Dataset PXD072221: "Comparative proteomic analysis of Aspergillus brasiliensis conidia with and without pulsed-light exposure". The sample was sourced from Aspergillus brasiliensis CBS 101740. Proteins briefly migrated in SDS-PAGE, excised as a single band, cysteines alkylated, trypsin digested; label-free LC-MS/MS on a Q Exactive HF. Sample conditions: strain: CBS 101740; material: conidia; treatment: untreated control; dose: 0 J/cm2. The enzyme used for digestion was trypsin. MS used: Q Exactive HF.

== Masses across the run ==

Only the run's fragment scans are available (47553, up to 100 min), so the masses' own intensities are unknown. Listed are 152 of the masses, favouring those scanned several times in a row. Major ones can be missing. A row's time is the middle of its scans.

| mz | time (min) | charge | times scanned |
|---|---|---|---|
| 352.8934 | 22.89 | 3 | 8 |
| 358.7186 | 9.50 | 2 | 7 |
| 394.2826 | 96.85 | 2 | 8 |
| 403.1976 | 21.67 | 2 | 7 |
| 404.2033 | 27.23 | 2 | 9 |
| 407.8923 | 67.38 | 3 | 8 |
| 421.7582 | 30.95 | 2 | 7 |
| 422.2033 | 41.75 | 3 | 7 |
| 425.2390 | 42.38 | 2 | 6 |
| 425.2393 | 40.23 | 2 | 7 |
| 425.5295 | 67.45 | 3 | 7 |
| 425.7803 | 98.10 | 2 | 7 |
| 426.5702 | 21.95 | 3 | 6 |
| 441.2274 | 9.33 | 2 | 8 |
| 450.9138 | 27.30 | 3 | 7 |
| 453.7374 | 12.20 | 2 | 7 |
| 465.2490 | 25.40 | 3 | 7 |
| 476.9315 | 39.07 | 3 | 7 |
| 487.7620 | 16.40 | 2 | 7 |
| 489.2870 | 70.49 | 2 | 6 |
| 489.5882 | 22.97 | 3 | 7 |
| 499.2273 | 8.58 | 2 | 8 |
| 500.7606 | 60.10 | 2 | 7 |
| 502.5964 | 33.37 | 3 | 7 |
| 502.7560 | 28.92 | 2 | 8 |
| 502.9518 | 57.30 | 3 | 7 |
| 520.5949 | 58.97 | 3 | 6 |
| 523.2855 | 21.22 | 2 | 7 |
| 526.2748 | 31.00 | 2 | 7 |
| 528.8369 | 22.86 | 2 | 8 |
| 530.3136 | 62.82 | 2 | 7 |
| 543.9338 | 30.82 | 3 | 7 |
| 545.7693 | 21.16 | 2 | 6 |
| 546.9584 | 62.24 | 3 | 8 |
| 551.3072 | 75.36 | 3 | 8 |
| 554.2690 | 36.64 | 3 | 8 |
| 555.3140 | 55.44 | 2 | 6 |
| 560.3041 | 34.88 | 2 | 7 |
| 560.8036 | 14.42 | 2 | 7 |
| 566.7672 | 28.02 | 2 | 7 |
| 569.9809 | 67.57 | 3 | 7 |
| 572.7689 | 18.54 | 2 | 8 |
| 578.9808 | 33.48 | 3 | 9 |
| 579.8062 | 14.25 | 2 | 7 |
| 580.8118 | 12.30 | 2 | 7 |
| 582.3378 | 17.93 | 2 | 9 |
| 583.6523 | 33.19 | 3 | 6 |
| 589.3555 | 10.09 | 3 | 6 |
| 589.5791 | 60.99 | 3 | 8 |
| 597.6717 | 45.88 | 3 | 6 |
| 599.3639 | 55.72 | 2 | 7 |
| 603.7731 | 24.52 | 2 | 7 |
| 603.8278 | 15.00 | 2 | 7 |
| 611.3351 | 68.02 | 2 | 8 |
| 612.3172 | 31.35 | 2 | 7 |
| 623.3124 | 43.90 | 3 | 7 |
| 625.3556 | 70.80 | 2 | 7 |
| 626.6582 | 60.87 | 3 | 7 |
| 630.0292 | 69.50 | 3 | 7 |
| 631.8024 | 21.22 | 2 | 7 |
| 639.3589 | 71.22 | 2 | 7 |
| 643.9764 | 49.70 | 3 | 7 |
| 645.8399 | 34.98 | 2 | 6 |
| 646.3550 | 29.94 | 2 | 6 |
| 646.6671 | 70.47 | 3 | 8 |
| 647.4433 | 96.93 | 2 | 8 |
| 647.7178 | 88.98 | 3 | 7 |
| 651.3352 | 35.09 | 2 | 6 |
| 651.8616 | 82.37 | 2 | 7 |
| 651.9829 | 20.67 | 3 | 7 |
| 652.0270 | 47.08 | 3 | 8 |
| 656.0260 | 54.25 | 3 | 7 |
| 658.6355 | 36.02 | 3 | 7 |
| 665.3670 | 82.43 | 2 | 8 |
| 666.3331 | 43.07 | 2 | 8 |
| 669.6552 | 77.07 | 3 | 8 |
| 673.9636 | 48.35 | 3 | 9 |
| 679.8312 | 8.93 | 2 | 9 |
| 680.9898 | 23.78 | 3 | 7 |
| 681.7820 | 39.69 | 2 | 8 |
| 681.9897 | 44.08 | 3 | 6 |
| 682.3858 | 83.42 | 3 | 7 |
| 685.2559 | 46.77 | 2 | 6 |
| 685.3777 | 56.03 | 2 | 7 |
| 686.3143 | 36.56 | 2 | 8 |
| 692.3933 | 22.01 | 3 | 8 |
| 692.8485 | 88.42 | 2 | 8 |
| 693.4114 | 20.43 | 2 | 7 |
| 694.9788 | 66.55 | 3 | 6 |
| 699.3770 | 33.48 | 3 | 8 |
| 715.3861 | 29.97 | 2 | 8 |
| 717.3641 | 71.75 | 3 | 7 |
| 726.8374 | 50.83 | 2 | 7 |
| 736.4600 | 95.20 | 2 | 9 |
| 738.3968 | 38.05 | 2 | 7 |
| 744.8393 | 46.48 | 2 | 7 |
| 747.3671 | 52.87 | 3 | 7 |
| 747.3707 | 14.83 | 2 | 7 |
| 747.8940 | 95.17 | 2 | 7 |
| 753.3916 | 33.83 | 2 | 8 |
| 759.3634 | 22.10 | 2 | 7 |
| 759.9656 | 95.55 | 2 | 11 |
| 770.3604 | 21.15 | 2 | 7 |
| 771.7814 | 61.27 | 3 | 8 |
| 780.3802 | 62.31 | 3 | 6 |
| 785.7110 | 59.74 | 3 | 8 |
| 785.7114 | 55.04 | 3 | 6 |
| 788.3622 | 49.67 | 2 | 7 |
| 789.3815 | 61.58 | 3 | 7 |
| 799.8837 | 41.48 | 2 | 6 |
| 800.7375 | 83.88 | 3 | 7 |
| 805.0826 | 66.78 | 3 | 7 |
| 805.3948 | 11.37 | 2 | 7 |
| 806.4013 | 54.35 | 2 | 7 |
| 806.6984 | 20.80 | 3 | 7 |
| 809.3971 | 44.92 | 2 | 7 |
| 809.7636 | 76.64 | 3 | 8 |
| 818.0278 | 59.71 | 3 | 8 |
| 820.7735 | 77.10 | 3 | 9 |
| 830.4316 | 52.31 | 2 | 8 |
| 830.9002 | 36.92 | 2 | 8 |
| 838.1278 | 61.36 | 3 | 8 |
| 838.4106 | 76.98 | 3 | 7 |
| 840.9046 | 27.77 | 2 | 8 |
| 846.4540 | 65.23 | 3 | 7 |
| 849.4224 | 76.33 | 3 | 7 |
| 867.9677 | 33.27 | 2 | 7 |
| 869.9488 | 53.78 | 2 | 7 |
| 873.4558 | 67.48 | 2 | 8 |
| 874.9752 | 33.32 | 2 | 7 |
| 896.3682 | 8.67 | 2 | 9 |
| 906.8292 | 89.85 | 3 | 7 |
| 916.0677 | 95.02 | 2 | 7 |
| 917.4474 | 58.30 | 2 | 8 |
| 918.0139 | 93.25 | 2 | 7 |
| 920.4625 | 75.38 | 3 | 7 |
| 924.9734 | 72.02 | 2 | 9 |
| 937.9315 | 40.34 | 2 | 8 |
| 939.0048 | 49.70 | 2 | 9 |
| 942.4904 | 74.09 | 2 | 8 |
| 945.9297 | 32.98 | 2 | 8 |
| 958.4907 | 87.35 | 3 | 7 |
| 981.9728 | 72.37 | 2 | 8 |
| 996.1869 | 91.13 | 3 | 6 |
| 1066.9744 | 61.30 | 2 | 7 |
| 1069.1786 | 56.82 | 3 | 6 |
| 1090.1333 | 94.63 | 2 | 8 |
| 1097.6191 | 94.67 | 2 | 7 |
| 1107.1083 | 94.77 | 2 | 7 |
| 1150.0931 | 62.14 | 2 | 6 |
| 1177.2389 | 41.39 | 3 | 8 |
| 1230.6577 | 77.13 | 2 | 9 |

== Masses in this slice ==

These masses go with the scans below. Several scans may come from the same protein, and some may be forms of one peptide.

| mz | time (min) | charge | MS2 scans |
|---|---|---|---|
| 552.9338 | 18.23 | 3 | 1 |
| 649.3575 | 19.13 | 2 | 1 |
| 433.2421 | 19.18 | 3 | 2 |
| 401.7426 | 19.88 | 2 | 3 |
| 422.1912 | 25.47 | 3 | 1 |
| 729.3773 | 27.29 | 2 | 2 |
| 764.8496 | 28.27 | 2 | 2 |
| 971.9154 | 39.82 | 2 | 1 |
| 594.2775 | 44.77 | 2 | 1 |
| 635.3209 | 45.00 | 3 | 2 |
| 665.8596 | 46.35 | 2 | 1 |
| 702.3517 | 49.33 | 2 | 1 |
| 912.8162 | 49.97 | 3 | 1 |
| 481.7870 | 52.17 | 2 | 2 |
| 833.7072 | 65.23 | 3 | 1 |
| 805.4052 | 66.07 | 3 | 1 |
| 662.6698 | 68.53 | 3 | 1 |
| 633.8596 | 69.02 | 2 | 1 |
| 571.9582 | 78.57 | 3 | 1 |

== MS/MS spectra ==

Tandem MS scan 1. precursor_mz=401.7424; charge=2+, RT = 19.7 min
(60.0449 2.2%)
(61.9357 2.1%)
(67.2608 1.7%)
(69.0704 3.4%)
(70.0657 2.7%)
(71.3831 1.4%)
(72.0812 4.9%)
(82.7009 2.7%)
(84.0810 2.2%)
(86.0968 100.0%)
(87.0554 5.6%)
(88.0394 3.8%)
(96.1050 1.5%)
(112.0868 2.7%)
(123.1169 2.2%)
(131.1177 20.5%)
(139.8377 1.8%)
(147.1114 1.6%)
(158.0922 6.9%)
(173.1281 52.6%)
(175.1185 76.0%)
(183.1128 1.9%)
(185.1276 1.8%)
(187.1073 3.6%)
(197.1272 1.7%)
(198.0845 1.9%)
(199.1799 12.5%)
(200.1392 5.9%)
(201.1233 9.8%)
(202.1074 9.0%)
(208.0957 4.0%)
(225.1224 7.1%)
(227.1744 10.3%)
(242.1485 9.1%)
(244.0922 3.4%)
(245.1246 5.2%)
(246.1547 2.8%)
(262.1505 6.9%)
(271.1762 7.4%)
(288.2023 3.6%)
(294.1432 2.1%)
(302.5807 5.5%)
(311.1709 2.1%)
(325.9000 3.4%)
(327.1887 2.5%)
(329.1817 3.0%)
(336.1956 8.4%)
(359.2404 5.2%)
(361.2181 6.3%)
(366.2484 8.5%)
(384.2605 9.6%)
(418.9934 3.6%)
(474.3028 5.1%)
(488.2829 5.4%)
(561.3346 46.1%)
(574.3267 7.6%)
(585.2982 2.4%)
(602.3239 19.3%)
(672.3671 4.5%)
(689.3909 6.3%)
Assignments: immonium S = 60.04 | immonium V = 72.08 | immonium L/I = 86.10 | immonium R-NH3 = 112.09 | y1-NH3 = 158.09 | internal SI-CO = 173.13 | y1 = 175.12 | internal SI-H2O = 183.11 | internal VS = 187.11 | internal SI = 201.12 | b2-NH3 = 225.12 | b2 = 242.15 | y2-NH3 = 245.12 | y2 = 262.15 | b3-H2O = 311.17 | b3 = 329.18 | y6-H2O^2+ = 336.20 | y3 = 361.22 | y4 = 474.30 | y5 = 561.33 | y6-NH3 = 672.37 | y6 = 689.39
Likeliest peptide: LQSIVSR
ID confidence: 50%
Other possibilities: IQSLVSR, probability 50%

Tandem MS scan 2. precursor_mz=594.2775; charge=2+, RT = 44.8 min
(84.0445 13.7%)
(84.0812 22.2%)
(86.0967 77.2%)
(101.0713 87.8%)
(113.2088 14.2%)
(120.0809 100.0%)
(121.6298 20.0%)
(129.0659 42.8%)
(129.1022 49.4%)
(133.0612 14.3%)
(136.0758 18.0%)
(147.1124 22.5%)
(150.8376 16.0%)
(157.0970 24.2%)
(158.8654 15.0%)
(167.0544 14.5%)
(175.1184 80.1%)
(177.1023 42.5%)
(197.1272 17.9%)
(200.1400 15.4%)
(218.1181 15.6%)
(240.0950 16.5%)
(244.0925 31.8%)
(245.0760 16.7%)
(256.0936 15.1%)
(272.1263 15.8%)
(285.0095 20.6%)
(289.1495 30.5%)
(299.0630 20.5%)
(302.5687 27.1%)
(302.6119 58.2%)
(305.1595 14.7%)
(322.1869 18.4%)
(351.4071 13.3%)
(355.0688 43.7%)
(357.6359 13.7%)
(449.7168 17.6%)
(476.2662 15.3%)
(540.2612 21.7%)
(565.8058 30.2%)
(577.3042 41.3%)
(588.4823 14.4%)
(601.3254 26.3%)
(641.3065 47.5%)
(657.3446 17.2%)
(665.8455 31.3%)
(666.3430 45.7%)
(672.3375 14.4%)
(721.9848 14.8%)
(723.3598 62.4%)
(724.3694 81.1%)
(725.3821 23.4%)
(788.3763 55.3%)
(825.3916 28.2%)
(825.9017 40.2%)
Assignments: immonium Q-NH3 = 84.04 | immonium Q = 101.07 | immonium F = 120.08 | a2 = 129.10 | b2 = 157.10 | y1 = 175.12 | b3 = 272.13 | y2-NH3 = 305.16 | y2 = 322.19 | y7-H2O^2+ = 449.72 | y4 = 540.26 | y5-CH4SO = 577.30 | y5 = 641.31 | y6 = 788.38
Likeliest peptide: VGDQFTAM(ox)FR
ID confidence: 99%

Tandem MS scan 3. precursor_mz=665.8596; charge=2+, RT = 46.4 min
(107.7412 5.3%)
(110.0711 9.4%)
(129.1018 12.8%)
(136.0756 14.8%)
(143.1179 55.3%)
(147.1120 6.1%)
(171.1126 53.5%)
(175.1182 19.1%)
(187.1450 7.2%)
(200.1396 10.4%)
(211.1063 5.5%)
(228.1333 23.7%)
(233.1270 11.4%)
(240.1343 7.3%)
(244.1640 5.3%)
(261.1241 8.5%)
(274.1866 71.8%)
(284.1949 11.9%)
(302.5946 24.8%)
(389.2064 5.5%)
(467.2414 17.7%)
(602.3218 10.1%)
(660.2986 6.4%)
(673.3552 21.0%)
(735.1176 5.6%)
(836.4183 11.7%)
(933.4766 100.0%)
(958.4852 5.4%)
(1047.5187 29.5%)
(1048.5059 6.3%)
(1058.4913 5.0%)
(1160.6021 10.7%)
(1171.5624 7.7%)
Assignments: immonium Y = 136.08 | a2 = 143.12 | b2 = 171.11 | y1 = 175.12 | internal LN-CO = 200.14 | internal LN = 228.13 | internal PY-CO = 233.13 | internal PY = 261.12 | y2 = 274.19 | b3 = 284.19 | y8^2+ = 467.24 | y5 = 602.32 | internal PYANVD = 660.30 | y6 = 673.36 | y7 = 836.42 | y8 = 933.48 | y9 = 1047.52 | y10 = 1160.60
Likeliest peptide: AVLNPYANVDVR
ID confidence: 99%

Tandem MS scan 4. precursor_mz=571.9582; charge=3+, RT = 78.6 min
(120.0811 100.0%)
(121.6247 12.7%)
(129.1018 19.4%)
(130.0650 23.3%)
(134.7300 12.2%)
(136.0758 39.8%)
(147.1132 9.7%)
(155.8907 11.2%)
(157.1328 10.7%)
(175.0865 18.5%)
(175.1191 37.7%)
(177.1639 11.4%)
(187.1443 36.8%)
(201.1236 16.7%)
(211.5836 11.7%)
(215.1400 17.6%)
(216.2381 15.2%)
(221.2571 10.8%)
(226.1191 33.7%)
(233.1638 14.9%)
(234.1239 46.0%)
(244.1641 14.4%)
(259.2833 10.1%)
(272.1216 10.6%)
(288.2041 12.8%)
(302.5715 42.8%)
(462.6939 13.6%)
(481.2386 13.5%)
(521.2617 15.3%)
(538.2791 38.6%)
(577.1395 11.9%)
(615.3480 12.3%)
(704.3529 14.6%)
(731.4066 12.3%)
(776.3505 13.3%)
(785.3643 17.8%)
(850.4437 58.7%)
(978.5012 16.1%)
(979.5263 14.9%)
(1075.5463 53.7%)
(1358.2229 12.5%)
Assignments: immonium F = 120.08 | immonium Y = 136.08 | y1 = 175.12 | internal TL-CO = 187.14 | internal TL = 215.14 | internal PQ = 226.12 | a2 = 234.12 | y2 = 288.20 | y7-NH3^2+ = 481.24 | y8^2+ = 538.28 | y6 = 850.44 | y7 = 978.50 | y8 = 1075.55
Likeliest peptide: NFTLYPQFMFHLR
ID confidence: 70%

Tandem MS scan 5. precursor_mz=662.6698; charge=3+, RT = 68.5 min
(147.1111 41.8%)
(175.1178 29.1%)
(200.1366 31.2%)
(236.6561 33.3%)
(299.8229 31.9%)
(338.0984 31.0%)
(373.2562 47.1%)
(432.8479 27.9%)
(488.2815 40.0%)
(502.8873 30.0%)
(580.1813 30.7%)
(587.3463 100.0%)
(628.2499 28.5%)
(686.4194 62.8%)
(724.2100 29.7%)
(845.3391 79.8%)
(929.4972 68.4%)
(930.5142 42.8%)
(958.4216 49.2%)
Assignments: y1 = 175.12 | y3 = 373.26 | y4 = 488.28 | y5 = 587.35 | y6 = 686.42 | b8 = 845.34 | y8 = 929.50 | b9 = 958.42
Likeliest peptide: GHYTEGAELVDQVVDVVR
ID confidence: 90%

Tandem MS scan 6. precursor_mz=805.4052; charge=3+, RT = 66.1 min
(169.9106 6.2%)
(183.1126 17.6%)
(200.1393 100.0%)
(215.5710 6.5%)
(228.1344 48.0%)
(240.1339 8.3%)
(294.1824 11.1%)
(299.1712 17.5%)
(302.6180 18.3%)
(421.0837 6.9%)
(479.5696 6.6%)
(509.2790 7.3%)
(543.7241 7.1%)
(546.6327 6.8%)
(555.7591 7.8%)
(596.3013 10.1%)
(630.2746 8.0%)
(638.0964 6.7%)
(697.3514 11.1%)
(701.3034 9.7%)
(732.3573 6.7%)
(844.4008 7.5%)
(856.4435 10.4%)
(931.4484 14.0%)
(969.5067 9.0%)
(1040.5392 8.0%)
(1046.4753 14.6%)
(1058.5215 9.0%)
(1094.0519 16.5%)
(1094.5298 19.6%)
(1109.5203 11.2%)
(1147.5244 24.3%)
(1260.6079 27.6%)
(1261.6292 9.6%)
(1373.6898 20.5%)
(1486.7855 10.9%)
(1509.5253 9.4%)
Assignments: a2 = 200.14 | b2 = 228.13 | y2 = 294.18 | b3 = 299.17 | y4 = 509.28 | y5 = 596.30 | y6 = 697.35 | y8 = 931.45 | y9 = 1046.48 | y19^2+ = 1058.52 | y20^2+ = 1094.05 | y10 = 1147.52 | y11 = 1260.61 | y12 = 1373.69 | y13 = 1486.79
Likeliest peptide: NLANYTGGHILLTDSFTSSQFK
ID confidence: 99%

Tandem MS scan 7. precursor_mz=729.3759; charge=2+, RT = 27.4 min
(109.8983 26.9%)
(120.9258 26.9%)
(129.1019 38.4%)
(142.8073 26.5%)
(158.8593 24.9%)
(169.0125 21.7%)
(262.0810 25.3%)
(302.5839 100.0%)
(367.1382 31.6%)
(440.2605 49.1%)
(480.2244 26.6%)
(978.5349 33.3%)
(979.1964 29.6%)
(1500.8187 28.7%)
Assignments: b3 = 367.14 | y4 = 440.26 | b4 = 480.22 | y9 = 978.53
Likeliest peptide: NDHILVNPDAPPR
ID confidence: 90%

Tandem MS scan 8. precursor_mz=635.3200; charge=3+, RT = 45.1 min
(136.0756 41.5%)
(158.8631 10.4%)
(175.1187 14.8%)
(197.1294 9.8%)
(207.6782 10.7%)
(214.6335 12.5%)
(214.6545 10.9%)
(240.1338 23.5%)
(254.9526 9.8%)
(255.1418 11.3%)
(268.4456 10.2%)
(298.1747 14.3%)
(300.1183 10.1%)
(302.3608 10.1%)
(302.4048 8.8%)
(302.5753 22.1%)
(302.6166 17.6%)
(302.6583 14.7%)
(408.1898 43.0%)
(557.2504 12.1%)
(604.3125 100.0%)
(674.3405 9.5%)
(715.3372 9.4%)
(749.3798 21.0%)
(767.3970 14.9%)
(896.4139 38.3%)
Assignments: immonium Y = 136.08 | internal PV = 197.13 | b2-H2O = 240.13 | internal SPL = 298.17 | internal PDS = 300.12 | y5^2+ = 302.66 | y3 = 408.19 | b5 = 557.25 | y5 = 604.31 | y11^2+ = 674.34 | y6-H2O = 715.34 | b7-H2O = 749.38 | b7 = 767.40 | y7 = 896.41
Likeliest peptide: EKPDSPLLQYEPVTC(cam)K
ID confidence: 90%

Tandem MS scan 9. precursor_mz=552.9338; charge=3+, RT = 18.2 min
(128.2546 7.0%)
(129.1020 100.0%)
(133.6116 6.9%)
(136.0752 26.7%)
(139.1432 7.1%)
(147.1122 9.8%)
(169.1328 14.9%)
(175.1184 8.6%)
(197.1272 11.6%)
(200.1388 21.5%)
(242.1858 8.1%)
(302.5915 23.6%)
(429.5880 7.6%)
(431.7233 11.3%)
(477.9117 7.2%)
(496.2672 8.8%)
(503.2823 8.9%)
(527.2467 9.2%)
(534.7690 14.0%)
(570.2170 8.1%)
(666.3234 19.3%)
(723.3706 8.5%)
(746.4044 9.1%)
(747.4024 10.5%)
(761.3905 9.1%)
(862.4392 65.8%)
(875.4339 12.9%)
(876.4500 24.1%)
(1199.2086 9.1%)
Assignments: y1-H2O = 129.10 | immonium Y = 136.08 | y1 = 147.11 | b2 = 200.14 | y2-H2O = 242.19 | y4 = 503.28 | y6 = 723.37
Likeliest peptide: KAGYQEQEGYENLK
ID confidence: 90%

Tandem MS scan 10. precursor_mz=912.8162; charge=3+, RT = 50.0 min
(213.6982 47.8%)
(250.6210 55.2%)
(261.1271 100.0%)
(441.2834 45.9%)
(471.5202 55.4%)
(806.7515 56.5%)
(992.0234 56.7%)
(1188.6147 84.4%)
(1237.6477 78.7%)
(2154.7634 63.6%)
Assignments: b2 = 261.13 | y19^2+ = 992.02 | y24^2+ = 1237.65
Likeliest peptide: IM(ox)VFTSGPATEGPGHVVGPELKEPIR picked at isotope +2
ID confidence: 60%

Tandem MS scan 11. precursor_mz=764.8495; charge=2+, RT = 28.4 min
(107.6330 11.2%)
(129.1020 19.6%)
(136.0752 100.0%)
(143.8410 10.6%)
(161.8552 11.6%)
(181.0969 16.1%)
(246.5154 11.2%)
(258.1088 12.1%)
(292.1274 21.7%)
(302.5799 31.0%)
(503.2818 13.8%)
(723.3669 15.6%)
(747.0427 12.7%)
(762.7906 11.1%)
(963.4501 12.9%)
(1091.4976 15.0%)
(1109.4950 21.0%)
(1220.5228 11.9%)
Assignments: y1-H2O = 129.10 | immonium Y = 136.08 | internal QE = 258.11 | b3 = 292.13 | y4 = 503.28 | y6 = 723.37 | y8-NH3 = 963.45 | y9-H2O = 1091.50 | y9 = 1109.50 | y10-NH3 = 1220.52
Likeliest peptide: AGYQEQEGYENLK
ID confidence: 90%

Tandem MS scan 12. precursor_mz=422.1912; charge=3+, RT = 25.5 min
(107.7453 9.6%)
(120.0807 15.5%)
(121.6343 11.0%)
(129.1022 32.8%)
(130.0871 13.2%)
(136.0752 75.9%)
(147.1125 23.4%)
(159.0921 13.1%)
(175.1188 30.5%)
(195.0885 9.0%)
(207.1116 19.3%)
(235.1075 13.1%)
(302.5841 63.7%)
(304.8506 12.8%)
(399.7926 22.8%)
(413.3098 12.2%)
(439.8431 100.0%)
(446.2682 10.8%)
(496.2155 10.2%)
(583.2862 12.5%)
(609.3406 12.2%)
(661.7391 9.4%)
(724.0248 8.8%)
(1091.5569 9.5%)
Assignments: -
Likeliest peptide: unknown

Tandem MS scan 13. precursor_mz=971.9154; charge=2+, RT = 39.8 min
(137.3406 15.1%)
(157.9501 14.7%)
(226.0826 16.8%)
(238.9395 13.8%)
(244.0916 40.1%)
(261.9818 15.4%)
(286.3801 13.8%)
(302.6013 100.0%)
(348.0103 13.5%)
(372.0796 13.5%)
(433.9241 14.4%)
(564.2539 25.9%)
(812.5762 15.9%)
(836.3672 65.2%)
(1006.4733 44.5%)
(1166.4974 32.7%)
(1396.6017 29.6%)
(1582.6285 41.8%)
Assignments: b3-H2O = 244.09 | y4 = 564.25 | y7 = 836.37 | y9 = 1006.47 | y10 = 1166.50 | y12 = 1396.60 | y14 = 1582.63
Likeliest peptide: SSSVGETEC(cam)GIGNTC(cam)AWK
ID confidence: 90%

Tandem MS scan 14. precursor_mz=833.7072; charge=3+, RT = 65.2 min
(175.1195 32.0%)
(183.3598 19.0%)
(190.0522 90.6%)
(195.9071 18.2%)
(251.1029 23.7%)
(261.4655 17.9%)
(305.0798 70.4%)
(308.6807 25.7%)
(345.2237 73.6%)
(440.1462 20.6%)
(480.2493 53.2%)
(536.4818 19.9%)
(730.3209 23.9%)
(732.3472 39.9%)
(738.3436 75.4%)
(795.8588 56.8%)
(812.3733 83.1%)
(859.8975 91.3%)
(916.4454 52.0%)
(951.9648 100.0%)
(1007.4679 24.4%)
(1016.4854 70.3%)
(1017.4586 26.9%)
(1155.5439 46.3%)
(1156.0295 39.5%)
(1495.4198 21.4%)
Assignments: y1 = 175.12 | b1 = 190.05 | b2 = 305.08 | y5^2+ = 308.68 | y3 = 345.22 | a3 = 440.15 | y8^2+ = 480.25 | y18^3+ = 732.35 | y12^2+ = 738.34 | y13^2+ = 795.86 | precursor-CH4SO^3+ = 812.37 | y14^2+ = 859.90 | y15^2+ = 916.45 | y16^2+ = 951.96 | y17-H2O^2+ = 1007.47 | y17^2+ = 1016.49 | y19^2+ = 1155.54
Likeliest peptide: (ac)-M(ox)DYEALKDQWSDVEDRDGIR
ID confidence: 99%

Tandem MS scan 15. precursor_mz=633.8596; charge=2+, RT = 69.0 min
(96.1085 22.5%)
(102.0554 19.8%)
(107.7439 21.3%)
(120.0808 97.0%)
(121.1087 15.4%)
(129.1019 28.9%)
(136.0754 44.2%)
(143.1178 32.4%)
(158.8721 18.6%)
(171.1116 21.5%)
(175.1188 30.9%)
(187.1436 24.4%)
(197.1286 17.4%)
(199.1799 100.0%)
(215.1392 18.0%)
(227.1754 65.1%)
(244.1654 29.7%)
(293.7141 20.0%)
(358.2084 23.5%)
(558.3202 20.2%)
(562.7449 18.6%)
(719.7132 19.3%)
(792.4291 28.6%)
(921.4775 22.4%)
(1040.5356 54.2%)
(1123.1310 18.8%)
Assignments: immonium F = 120.08 | y1-H2O = 129.10 | a2 = 199.18 | b2 = 227.18 | y2 = 244.17 | y3 = 358.21 | y5 = 558.32 | y7 = 792.43 | y9 = 1040.54
Likeliest peptide: ILFTSFISNPK
ID confidence: 99%

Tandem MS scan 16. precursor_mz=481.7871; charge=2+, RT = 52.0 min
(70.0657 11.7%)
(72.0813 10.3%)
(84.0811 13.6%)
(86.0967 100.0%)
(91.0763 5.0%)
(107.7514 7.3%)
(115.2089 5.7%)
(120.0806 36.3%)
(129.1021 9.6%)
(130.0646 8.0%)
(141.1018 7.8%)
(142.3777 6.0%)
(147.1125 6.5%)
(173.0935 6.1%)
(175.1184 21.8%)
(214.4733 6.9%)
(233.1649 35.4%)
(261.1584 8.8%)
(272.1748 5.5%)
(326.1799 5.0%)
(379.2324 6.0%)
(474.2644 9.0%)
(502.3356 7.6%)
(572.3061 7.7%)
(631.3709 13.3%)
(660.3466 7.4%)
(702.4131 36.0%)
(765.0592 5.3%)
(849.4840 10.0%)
Assignments: immonium L/I = 86.10 | immonium F = 120.08 | y1 = 175.12 | a2 = 233.16 | b2 = 261.16 | y4 = 502.34 | y5 = 631.37 | y6 = 702.41 | y7 = 849.48
Likeliest peptide: IFAETILR
ID confidence: 99%

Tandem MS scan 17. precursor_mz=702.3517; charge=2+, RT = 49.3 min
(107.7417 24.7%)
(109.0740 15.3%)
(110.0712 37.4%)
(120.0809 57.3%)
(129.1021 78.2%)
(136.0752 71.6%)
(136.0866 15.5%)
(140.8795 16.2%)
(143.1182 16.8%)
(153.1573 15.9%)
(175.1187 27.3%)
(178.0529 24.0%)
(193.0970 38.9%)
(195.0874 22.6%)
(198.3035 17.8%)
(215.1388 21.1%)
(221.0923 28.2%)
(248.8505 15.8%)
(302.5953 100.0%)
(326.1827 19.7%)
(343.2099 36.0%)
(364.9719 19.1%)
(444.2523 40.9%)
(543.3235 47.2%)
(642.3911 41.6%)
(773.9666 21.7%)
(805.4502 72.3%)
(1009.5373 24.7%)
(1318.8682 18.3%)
Assignments: immonium F = 120.08 | immonium Y = 136.08 | y1 = 175.12 | a2 = 193.10 | b2 = 221.09 | y3-NH3 = 326.18 | y3 = 343.21 | y4 = 444.25 | y5 = 543.32 | y6 = 642.39 | y7 = 805.45 | y9 = 1009.54
Likeliest peptide: GYSSGFYVVTPAR
ID confidence: 99%

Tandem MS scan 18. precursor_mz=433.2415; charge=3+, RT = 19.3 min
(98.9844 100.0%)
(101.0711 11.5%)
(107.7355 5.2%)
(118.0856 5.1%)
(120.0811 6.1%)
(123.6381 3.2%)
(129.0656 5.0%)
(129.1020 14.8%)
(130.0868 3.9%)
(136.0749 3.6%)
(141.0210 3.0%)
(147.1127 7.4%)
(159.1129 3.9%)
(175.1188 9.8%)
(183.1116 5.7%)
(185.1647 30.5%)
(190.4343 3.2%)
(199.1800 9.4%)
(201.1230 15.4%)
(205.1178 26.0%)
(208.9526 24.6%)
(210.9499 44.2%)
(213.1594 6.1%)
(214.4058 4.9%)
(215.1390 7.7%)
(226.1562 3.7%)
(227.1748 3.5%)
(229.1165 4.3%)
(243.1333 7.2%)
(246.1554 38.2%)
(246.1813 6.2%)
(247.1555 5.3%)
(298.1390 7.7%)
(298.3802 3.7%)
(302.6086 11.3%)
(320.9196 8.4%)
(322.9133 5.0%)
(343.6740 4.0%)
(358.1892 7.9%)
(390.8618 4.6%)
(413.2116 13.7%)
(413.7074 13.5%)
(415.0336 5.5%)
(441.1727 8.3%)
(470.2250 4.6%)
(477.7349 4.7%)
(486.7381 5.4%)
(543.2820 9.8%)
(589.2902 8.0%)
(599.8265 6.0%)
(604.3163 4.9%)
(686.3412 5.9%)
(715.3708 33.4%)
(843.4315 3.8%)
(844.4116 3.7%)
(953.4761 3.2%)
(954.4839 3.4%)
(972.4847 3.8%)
Assignments: immonium Q = 101.07 | y1 = 175.12 | a2 = 185.16 | b2 = 213.16 | y2 = 246.16 | y6^2+ = 358.19 | y7-H2O^2+ = 413.21 | y7-NH3^2+ = 413.71 | internal PKED = 470.23 | y8-H2O^2+ = 477.73 | y8^2+ = 486.74 | y9^2+ = 543.28 | y10^2+ = 599.83 | y6 = 715.37 | y7 = 843.43
Likeliest peptide: VLLEQPKEDAR
ID confidence: 99%

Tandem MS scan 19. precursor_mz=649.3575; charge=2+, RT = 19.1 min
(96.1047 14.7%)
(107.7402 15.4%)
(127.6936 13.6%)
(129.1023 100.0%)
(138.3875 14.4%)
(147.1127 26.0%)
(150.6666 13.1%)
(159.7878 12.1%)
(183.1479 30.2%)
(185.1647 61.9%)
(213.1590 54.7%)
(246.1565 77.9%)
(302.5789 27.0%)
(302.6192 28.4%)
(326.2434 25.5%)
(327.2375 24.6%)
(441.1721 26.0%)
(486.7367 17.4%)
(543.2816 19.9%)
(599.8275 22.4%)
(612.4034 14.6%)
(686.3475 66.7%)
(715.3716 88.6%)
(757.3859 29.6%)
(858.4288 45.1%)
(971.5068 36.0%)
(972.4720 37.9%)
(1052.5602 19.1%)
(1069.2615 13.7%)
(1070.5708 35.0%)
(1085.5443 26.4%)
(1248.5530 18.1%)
The same neutral mass as scan 18, at another charge and at about the same time. Recurring here: scan 18's b2, y2, y6, y8^2+, y9^2+ and y10^2+.
Assignments: a2 = 185.16 | b2 = 213.16 | y2 = 246.16 | b3 = 326.24 | y8^2+ = 486.74 | y9^2+ = 543.28 | y10^2+ = 599.83 | y6 = 715.37 | y8 = 972.47 | b9 = 1052.56
Likeliest peptide: VLLEQPKEDAR
ID confidence: 99%

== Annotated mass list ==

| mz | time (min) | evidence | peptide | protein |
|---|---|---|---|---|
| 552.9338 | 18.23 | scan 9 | KAGYQEQEGYENLK | Protein transport protein SEC23 (A0A1L9UTT4) |
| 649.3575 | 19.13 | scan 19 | VLLEQPKEDAR | Protein transport protein SEC23 (A0A1L9UTT4) |
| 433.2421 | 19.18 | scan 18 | VLLEQPKEDAR | Protein transport protein SEC23 (A0A1L9UTT4) |
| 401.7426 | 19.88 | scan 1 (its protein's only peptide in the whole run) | LQSIVSR (I or L uncertain) | Fungal STAND N-terminal Goodbye domain-containing protein (A0A1L9UHS7) (rests on one peptide) |
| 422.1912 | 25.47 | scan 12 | unknown | - |
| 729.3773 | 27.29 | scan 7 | NDHILVNPDAPPR | PH domain-containing protein (A0A1L9V1A6) |
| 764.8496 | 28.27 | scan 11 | AGYQEQEGYENLK | Protein transport protein SEC23 (A0A1L9UTT4) |
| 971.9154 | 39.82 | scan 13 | SSSVGETEC(cam)GIGNTC(cam)AWK | Protein transport protein SEC23 (A0A1L9UTT4) |
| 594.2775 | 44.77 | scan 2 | VGDQFTAM(ox)FR | Tubulin beta chain (A0A1L9UQR6) |
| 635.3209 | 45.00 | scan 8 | EKPDSPLLQYEPVTC(cam)K | Protein transport protein SEC23 (A0A1L9UTT4) |
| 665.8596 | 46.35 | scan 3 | AVLNPYANVDVR | Protein transport protein SEC23 (A0A1L9UTT4) |
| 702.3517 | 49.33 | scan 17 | GYSSGFYVVTPAR | PH domain-containing protein (A0A1L9V1A6) |
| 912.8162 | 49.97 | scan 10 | IM(ox)VFTSGPATEGPGHVVGPELKEPIR picked at isotope +2 (uncertain) | Protein transport protein SEC23 (A0A1L9UTT4), if the peptide is right |
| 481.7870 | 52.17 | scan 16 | IFAETILR | Nephrocystin 3-like N-terminal domain-containing protein (A0A1L9U2R5) |
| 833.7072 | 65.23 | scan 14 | (ac)-M(ox)DYEALKDQWSDVEDRDGIR | Protein transport protein SEC23 (A0A1L9UTT4) |
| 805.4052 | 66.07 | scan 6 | NLANYTGGHILLTDSFTSSQFK | Protein transport protein SEC23 (A0A1L9UTT4) |
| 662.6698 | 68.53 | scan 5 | GHYTEGAELVDQVVDVVR | Tubulin beta chain (A0A1L9UQR6) |
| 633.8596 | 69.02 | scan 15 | ILFTSFISNPK | Nephrocystin 3-like N-terminal domain-containing protein (A0A1L9U2R5) |
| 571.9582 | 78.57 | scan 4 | NFTLYPQFMFHLR (uncertain) | Protein transport protein SEC23 (A0A1L9UTT4), if the peptide is right |

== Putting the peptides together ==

- Scans 2 and 5: 2 peptides of Tubulin beta chain (ASPBRDRAFT_41588, A0A1L9UQR6). These scans cover residues 104-121 and 381-390 of its 447 residues.
- Scans 3, 6, 8, 9, 11, 13, 14, 18 and 19: 8 peptides of Protein transport protein SEC23 (ASPBRDRAFT_118387, A0A1L9UTT4). These scans cover residues 1-20, 49-64, 69-80, 363-384, 431-448 and 672-696 of its 761 residues. Scans 4 and 10 may belong here too.
- Scans 7 and 17: 2 peptides of PH domain-containing protein (ASPBRDRAFT_114250, A0A1L9V1A6). These scans cover residues 302-314 and 347-359 of its 521 residues.
- Scans 15 and 16: 2 peptides of Nephrocystin 3-like N-terminal domain-containing protein (ASPBRDRAFT_666857, A0A1L9U2R5). These scans cover residues 1337-1347 and 1687-1694 of its 2061 residues.